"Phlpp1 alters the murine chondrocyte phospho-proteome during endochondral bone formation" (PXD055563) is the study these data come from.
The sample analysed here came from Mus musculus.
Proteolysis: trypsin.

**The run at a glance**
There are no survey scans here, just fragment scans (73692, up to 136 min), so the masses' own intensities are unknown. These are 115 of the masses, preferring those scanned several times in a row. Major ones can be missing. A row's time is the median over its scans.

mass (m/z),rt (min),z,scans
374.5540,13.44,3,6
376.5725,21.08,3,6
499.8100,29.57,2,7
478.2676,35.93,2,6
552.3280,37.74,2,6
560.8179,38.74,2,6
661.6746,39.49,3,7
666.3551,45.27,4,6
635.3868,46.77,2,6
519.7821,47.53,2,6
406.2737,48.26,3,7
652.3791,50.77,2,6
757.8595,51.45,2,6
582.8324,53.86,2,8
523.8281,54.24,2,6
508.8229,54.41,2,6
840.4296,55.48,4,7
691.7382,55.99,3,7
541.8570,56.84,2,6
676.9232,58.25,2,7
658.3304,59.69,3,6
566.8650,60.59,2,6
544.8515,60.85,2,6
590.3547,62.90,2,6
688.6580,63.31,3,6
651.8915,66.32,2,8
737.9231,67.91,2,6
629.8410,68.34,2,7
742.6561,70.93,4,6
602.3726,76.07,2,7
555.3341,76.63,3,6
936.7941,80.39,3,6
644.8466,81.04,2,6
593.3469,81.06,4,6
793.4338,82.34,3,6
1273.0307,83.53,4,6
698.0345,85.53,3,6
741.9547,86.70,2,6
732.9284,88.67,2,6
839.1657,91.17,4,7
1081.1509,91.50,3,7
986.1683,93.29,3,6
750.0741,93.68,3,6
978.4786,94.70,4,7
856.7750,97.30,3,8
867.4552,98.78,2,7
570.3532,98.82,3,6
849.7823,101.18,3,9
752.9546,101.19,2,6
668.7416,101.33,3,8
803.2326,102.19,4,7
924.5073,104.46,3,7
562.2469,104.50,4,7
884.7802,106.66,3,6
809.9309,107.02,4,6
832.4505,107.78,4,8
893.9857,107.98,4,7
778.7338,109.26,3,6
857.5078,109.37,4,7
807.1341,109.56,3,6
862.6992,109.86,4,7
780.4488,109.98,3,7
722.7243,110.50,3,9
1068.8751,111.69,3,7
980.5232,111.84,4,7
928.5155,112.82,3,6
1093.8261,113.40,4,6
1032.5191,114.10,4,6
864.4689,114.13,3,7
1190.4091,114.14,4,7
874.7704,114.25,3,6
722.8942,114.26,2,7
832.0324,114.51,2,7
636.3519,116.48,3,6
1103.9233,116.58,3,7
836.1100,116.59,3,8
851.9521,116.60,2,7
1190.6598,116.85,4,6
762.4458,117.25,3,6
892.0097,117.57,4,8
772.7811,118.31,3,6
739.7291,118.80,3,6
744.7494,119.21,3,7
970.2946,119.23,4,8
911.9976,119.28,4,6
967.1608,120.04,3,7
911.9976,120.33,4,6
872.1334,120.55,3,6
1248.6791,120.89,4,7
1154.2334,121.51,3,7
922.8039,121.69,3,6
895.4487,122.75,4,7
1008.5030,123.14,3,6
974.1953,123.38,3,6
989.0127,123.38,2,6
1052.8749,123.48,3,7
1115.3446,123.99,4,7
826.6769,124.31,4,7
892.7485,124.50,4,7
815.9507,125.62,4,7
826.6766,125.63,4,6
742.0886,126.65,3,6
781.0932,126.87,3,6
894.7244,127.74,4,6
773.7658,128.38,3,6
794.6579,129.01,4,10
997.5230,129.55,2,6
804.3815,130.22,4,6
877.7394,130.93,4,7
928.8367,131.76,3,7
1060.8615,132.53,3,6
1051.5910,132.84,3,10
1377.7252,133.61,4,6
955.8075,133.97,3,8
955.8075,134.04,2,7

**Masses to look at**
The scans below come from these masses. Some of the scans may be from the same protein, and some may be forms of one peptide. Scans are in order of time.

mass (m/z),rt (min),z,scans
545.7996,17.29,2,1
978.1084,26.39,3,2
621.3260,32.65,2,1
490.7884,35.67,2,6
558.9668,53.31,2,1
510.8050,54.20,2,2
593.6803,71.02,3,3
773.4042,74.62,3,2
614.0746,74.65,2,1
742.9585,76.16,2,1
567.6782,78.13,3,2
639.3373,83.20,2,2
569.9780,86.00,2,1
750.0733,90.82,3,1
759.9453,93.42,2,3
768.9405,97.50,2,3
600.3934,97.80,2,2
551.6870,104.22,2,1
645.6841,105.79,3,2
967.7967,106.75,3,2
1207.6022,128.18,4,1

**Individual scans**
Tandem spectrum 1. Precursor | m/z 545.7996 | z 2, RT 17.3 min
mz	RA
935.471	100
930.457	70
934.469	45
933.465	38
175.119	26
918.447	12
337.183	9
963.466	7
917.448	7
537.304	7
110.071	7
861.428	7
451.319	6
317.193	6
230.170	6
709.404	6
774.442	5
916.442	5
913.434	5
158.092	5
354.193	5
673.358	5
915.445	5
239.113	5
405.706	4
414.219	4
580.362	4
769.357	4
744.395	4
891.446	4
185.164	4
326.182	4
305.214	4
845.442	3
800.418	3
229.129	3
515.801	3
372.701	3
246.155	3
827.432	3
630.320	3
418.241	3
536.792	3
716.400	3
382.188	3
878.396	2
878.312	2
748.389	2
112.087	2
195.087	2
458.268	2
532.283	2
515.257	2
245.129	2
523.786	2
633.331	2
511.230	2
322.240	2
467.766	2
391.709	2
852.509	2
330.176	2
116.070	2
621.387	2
Proposed peptides: {"[+304.2071]-H[+15.9949]TNATAR": "highly likely, 90%"}
Interpreted peaks:
175.119 → y1
110.071 → imm(H)
158.092 → y1-NH3
673.358 → b3
414.219 → b5-H2O++
744.395 → b4
305.214 → tag ion
845.442 → b5
229.129 → y2-NH3
372.701 → b4++
246.155 → y2
827.432 → b5-H2O
418.241 → y4
536.792 → prec-H2O++
716.400 → a4
112.087 → imm(R-NH3)
458.268 → b1
532.283 → y5
515.257 → y5-NH3
633.331 → y6
330.176 → y3-NH3

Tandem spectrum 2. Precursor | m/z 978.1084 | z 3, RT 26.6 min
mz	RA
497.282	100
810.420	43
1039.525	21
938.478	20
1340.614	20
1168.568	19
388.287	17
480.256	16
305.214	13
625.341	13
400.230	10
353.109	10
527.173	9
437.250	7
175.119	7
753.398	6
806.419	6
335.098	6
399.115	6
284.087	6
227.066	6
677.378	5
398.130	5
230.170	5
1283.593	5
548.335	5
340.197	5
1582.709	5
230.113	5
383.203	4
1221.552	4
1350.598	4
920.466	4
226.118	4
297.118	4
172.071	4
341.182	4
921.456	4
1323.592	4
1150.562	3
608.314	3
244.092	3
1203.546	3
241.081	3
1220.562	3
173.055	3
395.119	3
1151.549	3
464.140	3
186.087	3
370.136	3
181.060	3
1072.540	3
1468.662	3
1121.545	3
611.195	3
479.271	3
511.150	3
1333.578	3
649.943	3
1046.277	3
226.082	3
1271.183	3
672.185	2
Proposed peptides: {"EDGNEEDK[+304.2071]ENQGDETQGQQPPQR": "almost certain, 99%"}
Interpreted peaks:
497.282 → y4
810.420 → y7
1039.525 → y9
938.478 → y8
1340.614 → y12
1168.568 → y10
480.256 → y4-NH3
305.214 → tag ion
625.341 → y5
400.230 → y3
527.173 → b5-H2O
175.119 → y1
753.398 → y6
806.419 → int EEDK[+304.2071]
399.115 → b4-NH3
284.087 → b3-H2O
227.066 → b2-H2O
677.378 → int EDK[+304.2071]
398.130 → b4-H2O
1283.593 → y11
548.335 → int DK[+304.2071]
1582.709 → y14
230.113 → int TQ
383.203 → y3-NH3
1221.552 → b8
1350.598 → b9
226.118 → int QP
172.071 → int GN
921.456 → y8-NH3
1323.592 → y12-NH3
1150.562 → y10-H2O
608.314 → y5-NH3
244.092 → int NE
1203.546 → b8-H2O
173.055 → int DG
1151.549 → y10-NH3
186.087 → int QG
1072.540 → y16++
1468.662 → y13
479.271 → y4-H2O
1333.578 → b9-NH3
226.082 → int NE-H2O

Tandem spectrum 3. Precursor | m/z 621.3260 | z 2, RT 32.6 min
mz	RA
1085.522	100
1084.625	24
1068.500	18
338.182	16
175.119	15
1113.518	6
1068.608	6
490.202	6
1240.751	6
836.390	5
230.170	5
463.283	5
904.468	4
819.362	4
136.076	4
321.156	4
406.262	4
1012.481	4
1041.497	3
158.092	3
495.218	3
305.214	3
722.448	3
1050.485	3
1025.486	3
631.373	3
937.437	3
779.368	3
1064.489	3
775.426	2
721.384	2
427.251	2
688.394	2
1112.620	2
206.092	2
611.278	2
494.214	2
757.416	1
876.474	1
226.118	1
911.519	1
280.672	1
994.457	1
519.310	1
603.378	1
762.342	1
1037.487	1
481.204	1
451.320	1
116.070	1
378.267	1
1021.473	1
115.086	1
Proposed peptides: {"[+304.2071]-TGPAGSEYR": "almost certain, 99%"}
Interpreted peaks:
338.182 → y2
175.119 → y1
836.390 → y8
463.283 → b2
904.468 → b7
819.362 → y8-NH3
136.076 → imm(Y)
321.156 → y2-NH3
406.262 → b1
158.092 → y1-NH3
305.214 → tag ion
631.373 → b4
779.368 → y7
775.426 → b6
688.394 → b5
611.278 → y5
757.416 → b6-H2O
876.474 → a7
226.118 → int GPA
603.378 → a4
762.342 → y7-NH3
378.267 → a1

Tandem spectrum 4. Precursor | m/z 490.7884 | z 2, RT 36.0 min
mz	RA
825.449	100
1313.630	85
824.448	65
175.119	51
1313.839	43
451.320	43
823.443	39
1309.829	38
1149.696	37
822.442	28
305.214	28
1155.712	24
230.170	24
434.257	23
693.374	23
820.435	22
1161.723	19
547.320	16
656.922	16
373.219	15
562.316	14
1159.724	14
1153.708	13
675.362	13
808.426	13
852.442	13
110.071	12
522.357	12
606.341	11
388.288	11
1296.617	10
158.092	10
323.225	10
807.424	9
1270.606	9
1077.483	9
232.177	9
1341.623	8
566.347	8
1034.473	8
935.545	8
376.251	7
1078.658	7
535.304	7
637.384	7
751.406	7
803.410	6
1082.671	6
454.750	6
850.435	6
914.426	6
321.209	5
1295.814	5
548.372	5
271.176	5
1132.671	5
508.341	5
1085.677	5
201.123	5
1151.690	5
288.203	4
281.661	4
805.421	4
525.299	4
Proposed peptides: unknown

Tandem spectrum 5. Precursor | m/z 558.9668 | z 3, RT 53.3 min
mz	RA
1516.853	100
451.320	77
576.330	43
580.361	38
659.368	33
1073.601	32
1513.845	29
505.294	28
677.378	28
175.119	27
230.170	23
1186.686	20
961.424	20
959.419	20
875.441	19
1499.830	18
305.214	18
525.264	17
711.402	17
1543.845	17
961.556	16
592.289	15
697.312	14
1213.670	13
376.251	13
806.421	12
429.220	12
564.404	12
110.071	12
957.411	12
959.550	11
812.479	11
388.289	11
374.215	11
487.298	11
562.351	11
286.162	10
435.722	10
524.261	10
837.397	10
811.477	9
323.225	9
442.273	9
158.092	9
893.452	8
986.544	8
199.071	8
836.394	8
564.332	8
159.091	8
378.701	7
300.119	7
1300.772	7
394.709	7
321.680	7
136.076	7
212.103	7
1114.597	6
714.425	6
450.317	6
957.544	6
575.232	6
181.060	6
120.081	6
Proposed peptides: {"[+304.2071]-AEATESAMEK[+304.2071]": "almost certain, 99%"}
Interpreted peaks:
451.320 → y1
576.330 → b3
580.361 → y2
659.368 → b4-H2O
505.294 → b2
677.378 → b4
875.441 → b6-H2O
305.214 → tag ion
711.402 → y3
376.251 → b1
806.421 → b5
562.351 → y2-H2O
893.452 → b6
Another precursor seems to contribute: [+304.2071]-RVQSSPNLLAAGR (3+, m/z 558.33): y1 175.119, y4 374.215, y5 487.298, y7 714.425, y8 811.477, b7 1073.601, b8 1186.686

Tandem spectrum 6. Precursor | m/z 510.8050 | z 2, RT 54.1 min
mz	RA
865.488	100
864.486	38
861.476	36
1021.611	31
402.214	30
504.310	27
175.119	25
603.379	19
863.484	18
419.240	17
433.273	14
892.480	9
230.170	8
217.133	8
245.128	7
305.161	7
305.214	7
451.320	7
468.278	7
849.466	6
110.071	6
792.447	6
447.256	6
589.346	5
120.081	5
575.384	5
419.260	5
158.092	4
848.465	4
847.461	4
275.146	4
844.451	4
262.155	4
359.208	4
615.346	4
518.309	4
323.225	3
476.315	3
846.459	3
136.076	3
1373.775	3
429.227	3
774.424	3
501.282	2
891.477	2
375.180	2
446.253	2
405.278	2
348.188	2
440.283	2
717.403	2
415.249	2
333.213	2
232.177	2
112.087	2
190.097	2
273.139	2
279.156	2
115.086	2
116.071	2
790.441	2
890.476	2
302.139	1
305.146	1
Proposed peptides: unknown

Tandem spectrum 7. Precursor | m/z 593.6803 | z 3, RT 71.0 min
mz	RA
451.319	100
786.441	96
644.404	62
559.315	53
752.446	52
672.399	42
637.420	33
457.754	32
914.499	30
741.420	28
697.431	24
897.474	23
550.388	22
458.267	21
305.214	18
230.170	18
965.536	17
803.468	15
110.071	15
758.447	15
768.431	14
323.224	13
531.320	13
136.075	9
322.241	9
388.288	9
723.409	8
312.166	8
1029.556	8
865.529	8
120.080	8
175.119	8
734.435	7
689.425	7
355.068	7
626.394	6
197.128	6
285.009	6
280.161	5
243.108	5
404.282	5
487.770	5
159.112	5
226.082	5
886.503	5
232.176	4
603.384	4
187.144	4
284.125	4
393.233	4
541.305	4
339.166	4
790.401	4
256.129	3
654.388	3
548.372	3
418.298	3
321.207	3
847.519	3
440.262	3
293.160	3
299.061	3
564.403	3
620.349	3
Proposed peptides: {"[+304.2071]-H[+15.9949]TLNQIDSVK[+304.2071]": "highly likely, 90%"}
Interpreted peaks:
451.319 → y1
786.441 → b4
644.404 → a3
559.315 → b2
752.446 → y4
672.399 → b3
637.420 → y3
457.754 → b5++
914.499 → b5
897.474 → b5-NH3
550.388 → y2
458.267 → b1
305.214 → tag ion
110.071 → imm(H)
758.447 → a4
768.431 → b4-H2O
531.320 → a2
865.529 → y5
734.435 → y4-H2O
280.161 → b2++
243.108 → int NQ
886.503 → a5
541.305 → b2-H2O
654.388 → b3-H2O
847.519 → y5-H2O

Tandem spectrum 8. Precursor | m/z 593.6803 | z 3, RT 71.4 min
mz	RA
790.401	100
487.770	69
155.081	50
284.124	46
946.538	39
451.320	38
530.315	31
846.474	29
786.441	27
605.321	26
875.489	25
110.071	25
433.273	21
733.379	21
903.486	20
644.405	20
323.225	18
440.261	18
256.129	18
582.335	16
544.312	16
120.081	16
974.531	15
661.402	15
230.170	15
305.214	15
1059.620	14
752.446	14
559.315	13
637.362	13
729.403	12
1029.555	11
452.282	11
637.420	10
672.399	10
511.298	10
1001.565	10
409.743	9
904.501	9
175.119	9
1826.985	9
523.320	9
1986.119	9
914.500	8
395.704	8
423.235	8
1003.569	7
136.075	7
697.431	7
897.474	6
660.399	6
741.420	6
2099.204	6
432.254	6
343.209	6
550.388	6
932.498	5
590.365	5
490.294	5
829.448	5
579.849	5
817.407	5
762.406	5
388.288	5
Same precursor as scan 7 and at about the same time. The peaks in common include that scan's b2, b3, b4, b5, y1, y2, y3 and y4.
Proposed peptides: {"[+304.2071]-H[+15.9949]TLNQIDSVK[+304.2071]": "more likely than not, 75%"}
Interpreted peaks:
451.320 → y1
786.441 → b4
110.071 → imm(H)
433.273 → y5++
644.405 → a3
305.214 → tag ion
752.446 → y4
559.315 → b2
637.420 → y3
672.399 → b3
914.500 → b5
897.474 → b5-NH3
550.388 → y2

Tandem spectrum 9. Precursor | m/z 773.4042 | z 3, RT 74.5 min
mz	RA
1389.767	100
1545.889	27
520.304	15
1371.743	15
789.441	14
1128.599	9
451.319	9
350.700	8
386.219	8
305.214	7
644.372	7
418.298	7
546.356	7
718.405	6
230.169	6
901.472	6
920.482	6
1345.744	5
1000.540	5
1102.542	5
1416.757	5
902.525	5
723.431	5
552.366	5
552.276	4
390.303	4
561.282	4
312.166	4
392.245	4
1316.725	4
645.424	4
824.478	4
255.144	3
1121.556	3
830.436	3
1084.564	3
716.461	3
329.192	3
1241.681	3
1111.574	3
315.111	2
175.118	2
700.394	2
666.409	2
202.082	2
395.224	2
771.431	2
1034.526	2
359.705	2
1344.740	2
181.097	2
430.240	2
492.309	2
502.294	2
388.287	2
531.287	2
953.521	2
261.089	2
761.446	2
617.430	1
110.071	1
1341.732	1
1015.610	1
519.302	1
Proposed peptides: {"[+304.2071]-SQPTAMNSIMETGNTK[+304.2071]": "almost certain, 99%"}
Interpreted peaks:
520.304 → b2
789.441 → b5
451.319 → y1
305.214 → tag ion
718.405 → b4
920.482 → b6
723.431 → y4
552.366 → y2
392.245 → b1
824.478 → y5
1121.556 → b8
1084.564 → y7
700.394 → b4-H2O
666.409 → y3
771.431 → b5-H2O
1034.526 → b7
492.309 → a2
502.294 → b2-H2O
953.521 → y6
761.446 → a5
Another precursor seems to contribute: [+304.2071]-LQVAGEITTGPR (2+, m/z 773.45): y1 175.118, y3 329.192, y4 430.240, y5 531.287, b2 546.356, y6 644.372, b3 645.424, b4 716.461, y8 830.436, y9 901.472, b6 902.525, y10 1000.540, b7 1015.610, y11 1128.599

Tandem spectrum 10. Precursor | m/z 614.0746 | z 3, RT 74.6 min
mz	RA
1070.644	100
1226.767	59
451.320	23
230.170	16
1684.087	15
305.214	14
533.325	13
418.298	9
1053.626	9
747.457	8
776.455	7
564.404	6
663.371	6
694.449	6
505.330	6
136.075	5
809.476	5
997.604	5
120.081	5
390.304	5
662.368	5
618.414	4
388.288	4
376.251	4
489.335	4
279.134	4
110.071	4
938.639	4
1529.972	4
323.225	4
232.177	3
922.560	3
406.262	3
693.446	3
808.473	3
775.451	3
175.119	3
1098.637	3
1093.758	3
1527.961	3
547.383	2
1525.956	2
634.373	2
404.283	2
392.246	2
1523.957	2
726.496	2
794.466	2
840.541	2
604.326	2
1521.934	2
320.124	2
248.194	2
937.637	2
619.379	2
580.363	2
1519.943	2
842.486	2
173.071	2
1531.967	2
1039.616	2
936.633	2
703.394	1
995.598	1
Proposed peptides: {"[+304.2071]-TVIEPLK[+304.2071]K[+304.2071]": "highly likely, 90%"}
Interpreted peaks:
451.320 → y1
305.214 → tag ion
747.457 → b4
505.330 → b2
618.414 → b3
406.262 → b1
1093.758 → y4
547.383 → y4++

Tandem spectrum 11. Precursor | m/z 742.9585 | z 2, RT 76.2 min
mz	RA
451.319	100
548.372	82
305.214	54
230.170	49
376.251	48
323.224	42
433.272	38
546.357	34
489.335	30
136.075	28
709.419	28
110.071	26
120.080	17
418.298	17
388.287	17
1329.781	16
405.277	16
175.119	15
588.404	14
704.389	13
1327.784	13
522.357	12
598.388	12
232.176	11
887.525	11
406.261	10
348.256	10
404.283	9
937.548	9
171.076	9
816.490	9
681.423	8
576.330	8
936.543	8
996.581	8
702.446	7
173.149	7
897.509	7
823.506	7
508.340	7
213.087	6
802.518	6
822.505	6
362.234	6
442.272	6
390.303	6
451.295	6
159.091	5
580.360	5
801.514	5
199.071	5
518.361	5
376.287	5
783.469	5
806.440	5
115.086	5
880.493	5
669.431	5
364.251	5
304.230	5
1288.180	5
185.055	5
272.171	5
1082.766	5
Proposed peptides: {"[+304.2071]-AIVNNAFK[+304.2071]": "almost certain, 99%"}
Interpreted peaks:
451.319 → y1
305.214 → tag ion
376.251 → b1
489.335 → b2
120.080 → imm(F)
588.404 → b3
598.388 → y2
887.525 → b6
348.256 → a1
816.490 → b5
996.581 → y6
702.446 → b4
897.509 → y5
783.469 → y4
669.431 → y3

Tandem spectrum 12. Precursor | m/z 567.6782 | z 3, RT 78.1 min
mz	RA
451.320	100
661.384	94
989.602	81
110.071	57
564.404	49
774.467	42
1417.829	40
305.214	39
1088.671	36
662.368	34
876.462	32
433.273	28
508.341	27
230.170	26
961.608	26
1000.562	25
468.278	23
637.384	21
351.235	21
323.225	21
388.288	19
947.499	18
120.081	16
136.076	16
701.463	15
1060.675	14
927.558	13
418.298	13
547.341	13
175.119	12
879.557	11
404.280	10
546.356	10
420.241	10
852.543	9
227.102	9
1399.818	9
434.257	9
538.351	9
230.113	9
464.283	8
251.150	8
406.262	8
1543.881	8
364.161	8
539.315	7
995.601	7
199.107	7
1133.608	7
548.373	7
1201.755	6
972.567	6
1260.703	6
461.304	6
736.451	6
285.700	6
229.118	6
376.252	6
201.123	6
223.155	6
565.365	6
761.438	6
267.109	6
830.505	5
Proposed peptides: {"[+304.2071]-QLDLPEHLK[+304.2071]": "almost certain, 99%"}
Interpreted peaks:
451.320 → y1
661.384 → b3
110.071 → imm(H)
564.404 → y2
774.467 → b4
305.214 → tag ion
433.273 → b1
1000.562 → b6
351.235 → y3++
701.463 → y3
927.558 → y5
546.356 → b2
464.283 → y5++
364.161 → int PEH
972.567 → a6
830.505 → y4

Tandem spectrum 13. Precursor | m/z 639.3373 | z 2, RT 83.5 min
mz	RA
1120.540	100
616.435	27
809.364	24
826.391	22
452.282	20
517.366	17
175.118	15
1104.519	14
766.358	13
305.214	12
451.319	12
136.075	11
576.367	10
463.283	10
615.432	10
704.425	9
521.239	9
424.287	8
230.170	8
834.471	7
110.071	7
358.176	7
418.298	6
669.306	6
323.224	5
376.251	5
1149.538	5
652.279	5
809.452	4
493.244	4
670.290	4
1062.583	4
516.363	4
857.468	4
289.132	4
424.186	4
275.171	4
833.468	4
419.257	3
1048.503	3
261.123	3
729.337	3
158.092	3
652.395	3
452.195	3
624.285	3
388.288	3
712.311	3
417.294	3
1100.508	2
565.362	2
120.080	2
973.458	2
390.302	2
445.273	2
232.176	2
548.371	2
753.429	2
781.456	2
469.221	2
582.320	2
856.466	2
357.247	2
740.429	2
Proposed peptides: {"[+304.2071]-FPPYYMR": "almost certain, 99%"}
Interpreted peaks:
809.364 → y6-NH3
826.391 → y6
452.282 → b1
175.118 → y1
305.214 → tag ion
136.075 → imm(Y)
521.239 → int PPYY
424.287 → a1
358.176 → int PPY
652.279 → int PPYYM
809.452 → b4
289.132 → y2-NH3
424.186 → int PYY
729.337 → y5
158.092 → y1-NH3
452.195 → y3-NH3
712.311 → y5-NH3
120.080 → imm(F)
781.456 → a4
469.221 → y3
Another precursor seems to contribute: [+304.2071]-ASLQELDLSSNK[+304.2071] (3+, m/z 638.37): y1 451.319, b2 463.283, y2 565.362, b3 576.367, y3 652.395, b4 704.425, b5 833.468

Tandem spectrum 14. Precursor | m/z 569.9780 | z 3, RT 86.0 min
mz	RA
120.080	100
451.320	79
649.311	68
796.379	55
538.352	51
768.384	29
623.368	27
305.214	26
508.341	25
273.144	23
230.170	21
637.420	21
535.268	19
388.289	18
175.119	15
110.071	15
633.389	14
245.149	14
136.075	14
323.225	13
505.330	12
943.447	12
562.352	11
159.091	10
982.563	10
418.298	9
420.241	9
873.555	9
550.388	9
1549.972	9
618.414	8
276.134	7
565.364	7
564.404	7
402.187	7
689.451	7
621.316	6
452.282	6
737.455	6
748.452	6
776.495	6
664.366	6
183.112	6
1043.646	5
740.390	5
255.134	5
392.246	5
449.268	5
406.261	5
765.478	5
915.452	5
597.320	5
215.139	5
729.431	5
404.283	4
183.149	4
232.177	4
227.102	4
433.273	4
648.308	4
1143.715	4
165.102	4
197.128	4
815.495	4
Proposed peptides: {"[+304.2071]-DDNFFQVSK[+304.2071]": "almost certain, 99%"}
Interpreted peaks:
120.080 → imm(F)
451.320 → y1
649.311 → b3
796.379 → b4
538.352 → y2
768.384 → a4
305.214 → tag ion
637.420 → y3
535.268 → b2
943.447 → b5
420.241 → b1
276.134 → int FQ
621.316 → a3
748.452 → y4-NH3
392.246 → a1
765.478 → y4
915.452 → a5

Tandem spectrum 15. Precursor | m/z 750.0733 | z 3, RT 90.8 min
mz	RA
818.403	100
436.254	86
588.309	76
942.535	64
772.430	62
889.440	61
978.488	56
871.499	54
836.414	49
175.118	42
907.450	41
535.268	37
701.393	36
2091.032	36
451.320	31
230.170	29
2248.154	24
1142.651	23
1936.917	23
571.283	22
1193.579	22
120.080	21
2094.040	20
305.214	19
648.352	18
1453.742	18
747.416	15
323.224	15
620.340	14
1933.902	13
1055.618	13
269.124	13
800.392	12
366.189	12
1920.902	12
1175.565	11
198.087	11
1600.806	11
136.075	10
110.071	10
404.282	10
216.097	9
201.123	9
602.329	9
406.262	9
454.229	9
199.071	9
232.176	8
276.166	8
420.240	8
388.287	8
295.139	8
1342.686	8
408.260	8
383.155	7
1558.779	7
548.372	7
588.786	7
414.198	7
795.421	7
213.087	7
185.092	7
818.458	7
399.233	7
Proposed peptides: {"[+304.2071]-MPSESAAQSLAVALPSQTR": "highly likely, 90%"}
Interpreted peaks:
818.403 → b5-H2O
436.254 → b1
588.309 → y5
942.535 → y9
772.430 → y7
889.440 → b6-H2O
978.488 → b7
871.499 → y8
836.414 → b5
175.118 → y1
907.450 → b6
701.393 → y6
1142.651 → y11
571.283 → y5-NH3
1193.579 → b9
305.214 → tag ion
620.340 → b3
1055.618 → y10
1175.565 → b9-H2O
198.087 → int QS-H2O
216.097 → int QS
201.123 → int SL
602.329 → b3-H2O
276.166 → y2
408.260 → a1
414.198 → int PSQT
185.092 → int PS

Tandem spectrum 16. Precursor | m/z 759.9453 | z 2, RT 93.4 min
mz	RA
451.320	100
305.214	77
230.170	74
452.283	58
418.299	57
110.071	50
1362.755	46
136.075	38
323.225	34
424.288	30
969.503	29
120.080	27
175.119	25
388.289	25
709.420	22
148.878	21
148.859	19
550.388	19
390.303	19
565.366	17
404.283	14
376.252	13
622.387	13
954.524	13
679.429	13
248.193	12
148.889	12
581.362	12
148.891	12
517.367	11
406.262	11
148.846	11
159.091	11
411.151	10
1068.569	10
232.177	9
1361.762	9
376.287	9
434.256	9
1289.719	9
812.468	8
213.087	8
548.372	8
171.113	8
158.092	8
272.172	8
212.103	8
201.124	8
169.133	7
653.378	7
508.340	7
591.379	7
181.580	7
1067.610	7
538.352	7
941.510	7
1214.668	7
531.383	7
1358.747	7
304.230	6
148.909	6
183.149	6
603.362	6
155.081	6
Proposed peptides: {"[+304.2071]-FLGSMEVK[+304.2071]": "almost certain, 99%"}
Interpreted peaks:
451.320 → y1
305.214 → tag ion
452.283 → b1
424.288 → a1
969.503 → b6
120.080 → imm(F)
709.420 → b4
550.388 → y2
565.366 → b2
622.387 → b3
954.524 → y6
679.429 → y3
1068.569 → b7
1067.610 → y7
941.510 → a6

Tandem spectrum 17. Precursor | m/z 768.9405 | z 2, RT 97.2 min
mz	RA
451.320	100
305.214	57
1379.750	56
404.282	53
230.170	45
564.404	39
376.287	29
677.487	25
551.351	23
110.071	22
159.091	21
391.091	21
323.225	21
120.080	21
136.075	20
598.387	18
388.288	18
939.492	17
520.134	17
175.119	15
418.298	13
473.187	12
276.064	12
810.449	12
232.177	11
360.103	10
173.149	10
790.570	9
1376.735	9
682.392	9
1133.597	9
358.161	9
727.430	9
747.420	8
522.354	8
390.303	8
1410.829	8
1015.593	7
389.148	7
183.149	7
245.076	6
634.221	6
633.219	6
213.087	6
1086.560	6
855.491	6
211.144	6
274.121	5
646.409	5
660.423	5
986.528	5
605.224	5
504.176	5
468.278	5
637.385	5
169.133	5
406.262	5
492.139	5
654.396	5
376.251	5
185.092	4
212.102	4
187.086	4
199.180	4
Proposed peptides: {"[+304.2071]-VFMQEFK[+304.2071]": "almost certain, 99%"}
Interpreted peaks:
451.320 → y1
305.214 → tag ion
404.282 → b1
376.287 → a1
551.351 → b2
120.080 → imm(F)
598.387 → y2
939.492 → b5
810.449 → b4
682.392 → b3
1133.597 → y6
727.430 → y3
389.148 → int MQE
1086.560 → b6
855.491 → y4
986.528 → y5
654.396 → a3

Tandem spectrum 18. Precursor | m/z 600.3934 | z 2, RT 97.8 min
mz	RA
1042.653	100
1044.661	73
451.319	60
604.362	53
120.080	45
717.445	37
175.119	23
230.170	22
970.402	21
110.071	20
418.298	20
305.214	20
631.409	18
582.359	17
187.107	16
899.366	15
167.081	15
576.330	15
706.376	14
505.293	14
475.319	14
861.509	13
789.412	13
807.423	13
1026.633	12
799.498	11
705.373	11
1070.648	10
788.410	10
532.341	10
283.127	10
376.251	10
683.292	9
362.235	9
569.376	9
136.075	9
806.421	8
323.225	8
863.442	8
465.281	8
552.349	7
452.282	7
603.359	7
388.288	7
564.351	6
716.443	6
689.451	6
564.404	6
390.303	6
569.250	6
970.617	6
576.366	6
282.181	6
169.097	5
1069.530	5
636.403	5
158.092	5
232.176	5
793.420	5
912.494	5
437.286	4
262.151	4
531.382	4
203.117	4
Proposed peptides: {"[+304.2071]-LNVPAILR": "highly likely, 90%"}
Interpreted peaks:
175.119 → y1
418.298 → b1
305.214 → tag ion
631.409 → b3
799.498 → b5
532.341 → b2
569.376 → y5
552.349 → y5-NH3
390.303 → a1
158.092 → y1-NH3
Another precursor seems to contribute: [+304.2071]-GLELIASENFC[+57.0215]SR (3+, m/z 600.65): y2 262.151, b2 475.319, y4 569.250, b3 604.362, y5 683.292, b4 717.445, y7 899.366, y8 970.402

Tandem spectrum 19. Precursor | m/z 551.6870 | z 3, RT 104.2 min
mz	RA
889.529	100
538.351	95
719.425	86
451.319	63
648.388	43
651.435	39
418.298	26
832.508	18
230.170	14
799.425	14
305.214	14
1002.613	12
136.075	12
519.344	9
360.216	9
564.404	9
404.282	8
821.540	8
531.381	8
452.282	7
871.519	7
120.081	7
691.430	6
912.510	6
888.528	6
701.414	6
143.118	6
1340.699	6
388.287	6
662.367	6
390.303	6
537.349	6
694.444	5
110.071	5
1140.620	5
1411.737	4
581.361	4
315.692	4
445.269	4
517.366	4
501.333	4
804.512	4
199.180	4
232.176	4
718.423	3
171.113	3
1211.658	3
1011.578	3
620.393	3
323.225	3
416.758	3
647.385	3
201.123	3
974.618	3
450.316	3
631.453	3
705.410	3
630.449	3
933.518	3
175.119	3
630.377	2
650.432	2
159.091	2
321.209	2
Proposed peptides: {"[+304.2071]-ITEAIGIISK[+304.2071]": "almost certain, 99%"}
Interpreted peaks:
889.529 → b6
538.351 → y2
719.425 → b4
451.319 → y1
648.388 → b3
651.435 → y3
418.298 → b1
832.508 → b5
305.214 → tag ion
1002.613 → b7
519.344 → b2
821.540 → y5
871.519 → b6-H2O
691.430 → a4
701.414 → b4-H2O
143.118 → int IG-CO
390.303 → a1
501.333 → b2-H2O
804.512 → y5-NH3
171.113 → int IG
620.393 → a3
201.123 → int IS
974.618 → a7
630.377 → b3-H2O

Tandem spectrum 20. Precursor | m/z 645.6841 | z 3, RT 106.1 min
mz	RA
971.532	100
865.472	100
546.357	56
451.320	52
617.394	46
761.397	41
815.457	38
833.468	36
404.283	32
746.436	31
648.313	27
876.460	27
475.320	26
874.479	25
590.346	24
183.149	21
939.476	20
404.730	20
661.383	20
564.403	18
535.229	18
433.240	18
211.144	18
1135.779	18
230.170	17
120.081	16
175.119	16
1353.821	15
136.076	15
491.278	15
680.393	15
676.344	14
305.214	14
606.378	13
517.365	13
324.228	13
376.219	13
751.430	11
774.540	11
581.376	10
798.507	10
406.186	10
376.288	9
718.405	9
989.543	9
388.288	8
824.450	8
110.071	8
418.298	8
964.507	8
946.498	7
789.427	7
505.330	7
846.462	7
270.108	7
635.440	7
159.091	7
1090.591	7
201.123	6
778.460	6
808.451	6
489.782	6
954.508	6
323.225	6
Proposed peptides: {"[+304.2071]-VAAAESMPLLLEC[+57.0215]AR": "almost certain, 99%"}
Interpreted peaks:
971.532 → y8
546.357 → b3
617.394 → b4
761.397 → y6
815.457 → b6-H2O
833.468 → b6
404.283 → b1
746.436 → b5
648.313 → y5
475.320 → b2
874.479 → y7
183.149 → int PL-CO
535.229 → y4
211.144 → int PL
175.119 → y1
305.214 → tag ion
324.228 → int PLL
406.186 → y3
376.288 → a1
964.507 → b7
946.498 → b7-H2O
954.508 → y8-NH3

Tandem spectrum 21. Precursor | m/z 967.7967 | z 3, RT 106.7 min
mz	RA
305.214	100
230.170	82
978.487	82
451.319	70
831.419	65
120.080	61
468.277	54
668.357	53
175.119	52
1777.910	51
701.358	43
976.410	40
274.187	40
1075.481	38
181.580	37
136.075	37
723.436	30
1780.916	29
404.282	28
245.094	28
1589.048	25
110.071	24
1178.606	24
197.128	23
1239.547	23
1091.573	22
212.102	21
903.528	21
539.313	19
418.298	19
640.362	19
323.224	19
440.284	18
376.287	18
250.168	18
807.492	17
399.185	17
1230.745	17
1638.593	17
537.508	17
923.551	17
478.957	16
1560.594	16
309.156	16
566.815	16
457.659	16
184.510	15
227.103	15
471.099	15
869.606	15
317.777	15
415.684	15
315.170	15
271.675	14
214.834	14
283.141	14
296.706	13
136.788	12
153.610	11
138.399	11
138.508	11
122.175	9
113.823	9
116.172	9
Proposed peptides: {"[+304.2071]-YAEYFISPM[+15.9949]LQYVC[+57.0215]DNSPEVR": "almost certain, 99%"}
Interpreted peaks:
305.214 → tag ion
978.487 → b5
831.419 → b4
120.080 → imm(F)
468.277 → b1
668.357 → b3
175.119 → y1
701.358 → y6
976.410 → y8
274.187 → y2
1075.481 → y9
136.075 → imm(Y)
1178.606 → b7
1091.573 → b6
539.313 → b2
640.362 → a3
440.284 → a1

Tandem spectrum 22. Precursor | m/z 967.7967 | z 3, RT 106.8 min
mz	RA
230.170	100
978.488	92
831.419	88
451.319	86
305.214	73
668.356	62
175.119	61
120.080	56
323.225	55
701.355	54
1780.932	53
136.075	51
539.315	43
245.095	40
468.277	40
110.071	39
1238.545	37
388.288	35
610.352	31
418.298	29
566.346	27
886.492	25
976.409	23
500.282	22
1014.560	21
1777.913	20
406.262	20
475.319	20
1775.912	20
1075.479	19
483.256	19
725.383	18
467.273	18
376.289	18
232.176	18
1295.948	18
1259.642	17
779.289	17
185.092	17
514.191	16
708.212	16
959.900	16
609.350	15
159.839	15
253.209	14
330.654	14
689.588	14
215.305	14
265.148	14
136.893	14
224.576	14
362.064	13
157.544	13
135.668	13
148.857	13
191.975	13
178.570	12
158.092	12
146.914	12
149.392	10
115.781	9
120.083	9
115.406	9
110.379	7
The same precursor as scan 21 and at about the same time. The peaks in common include scan 21's b2, b3, b4, b5, y1, y6, y8 and y9.
Proposed peptides: {"[+304.2071]-YAEYFISPM[+15.9949]LQYVC[+57.0215]DNSPEVR": "almost certain, 99%"}
Interpreted peaks:
978.488 → b5
831.419 → b4
305.214 → tag ion
668.356 → b3
175.119 → y1
120.080 → imm(F)
701.355 → y6
136.075 → imm(Y)
539.315 → b2
468.277 → b1
1238.545 → y10
976.409 → y8
500.282 → y4
1075.479 → y9
483.256 → y4-NH3
158.092 → y1-NH3

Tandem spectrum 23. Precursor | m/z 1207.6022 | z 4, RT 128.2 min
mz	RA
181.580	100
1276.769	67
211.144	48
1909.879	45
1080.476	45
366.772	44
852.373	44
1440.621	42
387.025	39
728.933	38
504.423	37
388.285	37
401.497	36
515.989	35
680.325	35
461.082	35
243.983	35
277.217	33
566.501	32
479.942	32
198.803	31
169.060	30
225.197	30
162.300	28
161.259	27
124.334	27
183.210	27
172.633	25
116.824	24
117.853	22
Proposed peptides: {"[+304.2071]-EMDGDVETMQQTIEDLEVASDPLYLPDPDPTK[+304.2071]FPINR": "about even, 60%"}
Interpreted peaks:
1276.769 → y8
1080.476 → b7
852.373 → b5
1440.621 → b10
680.325 → b3

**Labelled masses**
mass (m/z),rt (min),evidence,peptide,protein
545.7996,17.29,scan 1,[+304.2071]-H[+15.9949]TNATAR,Arpc2
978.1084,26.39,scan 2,EDGNEEDK[+304.2071]ENQGDETQGQQPPQR,Ybx1
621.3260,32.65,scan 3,[+304.2071]-TGPAGSEYR,Plrg1
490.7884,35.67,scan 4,not assigned,-
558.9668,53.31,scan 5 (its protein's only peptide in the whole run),[+304.2071]-AEATESAMEK[+304.2071],Hnrnpa2b1 (rests on one peptide)
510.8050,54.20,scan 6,not assigned,-
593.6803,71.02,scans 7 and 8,[+304.2071]-H[+15.9949]TLNQIDSVK[+304.2071],"AHSG of Bos taurus, a contaminant"
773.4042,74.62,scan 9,[+304.2071]-SQPTAMNSIMETGNTK[+304.2071],Plrg1
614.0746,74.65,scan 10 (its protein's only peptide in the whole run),[+304.2071]-TVIEPLK[+304.2071]K[+304.2071],Bin3 (rests on one peptide)
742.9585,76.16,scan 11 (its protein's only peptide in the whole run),[+304.2071]-AIVNNAFK[+304.2071],Acot11 (rests on one peptide)
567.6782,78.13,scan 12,[+304.2071]-QLDLPEHLK[+304.2071],Rfk
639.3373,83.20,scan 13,[+304.2071]-FPPYYMR,Ybx1
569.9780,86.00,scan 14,[+304.2071]-DDNFFQVSK[+304.2071],Rfk
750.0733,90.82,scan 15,[+304.2071]-MPSESAAQSLAVALPSQTR,Plrg1
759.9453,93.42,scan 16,[+304.2071]-FLGSMEVK[+304.2071],Appl1
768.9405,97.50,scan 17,[+304.2071]-VFMQEFK[+304.2071],Arpc2
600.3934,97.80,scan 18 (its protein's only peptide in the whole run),[+304.2071]-LNVPAILR,Phf14 (rests on one peptide)
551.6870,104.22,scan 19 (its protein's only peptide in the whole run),[+304.2071]-ITEAIGIISK[+304.2071],Ncapd2 (rests on one peptide)
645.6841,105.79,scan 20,[+304.2071]-VAAAESMPLLLEC[+57.0215]AR,Ipo5
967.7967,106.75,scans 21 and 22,[+304.2071]-YAEYFISPM[+15.9949]LQYVC[+57.0215]DNSPEVR,Ipo5
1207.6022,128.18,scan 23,[+304.2071]-EMDGDVETMQQTIEDLEVASDPLYLPDPDPTK[+304.2071]FPINR (uncertain),"Appl1, if the peptide is right"

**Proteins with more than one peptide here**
- Scans 1 and 17: 2 peptides of Actin-related protein 2/3 complex subunit 2 (Arpc2, Q9CVB6). These scans cover residues 180-186 and 231-237 of its 300 residues.
- Scans 2 and 13: 2 peptides of Y-box-binding protein 1 (Ybx1, P62960). These scans cover residues 191-197 and 255-277 of its 322 residues.
- Scans 3, 9 and 15: 3 peptides of Pleiotropic regulator 1 (Plrg1, Q922V4). These scans cover residues 117-135, 141-149 and 157-172 of its 513 residues.
- Scans 12 and 14: 2 peptides of Riboflavin kinase (Rfk, Q8CFV9). These scans cover residues 129-137 and 140-148 of its 155 residues.
- Scans 20, 21 and 22: 2 peptides of Importin-5 (Ipo5, Q8BKC5). These scans cover residues 721-735 and 902-922 of its 1097 residues.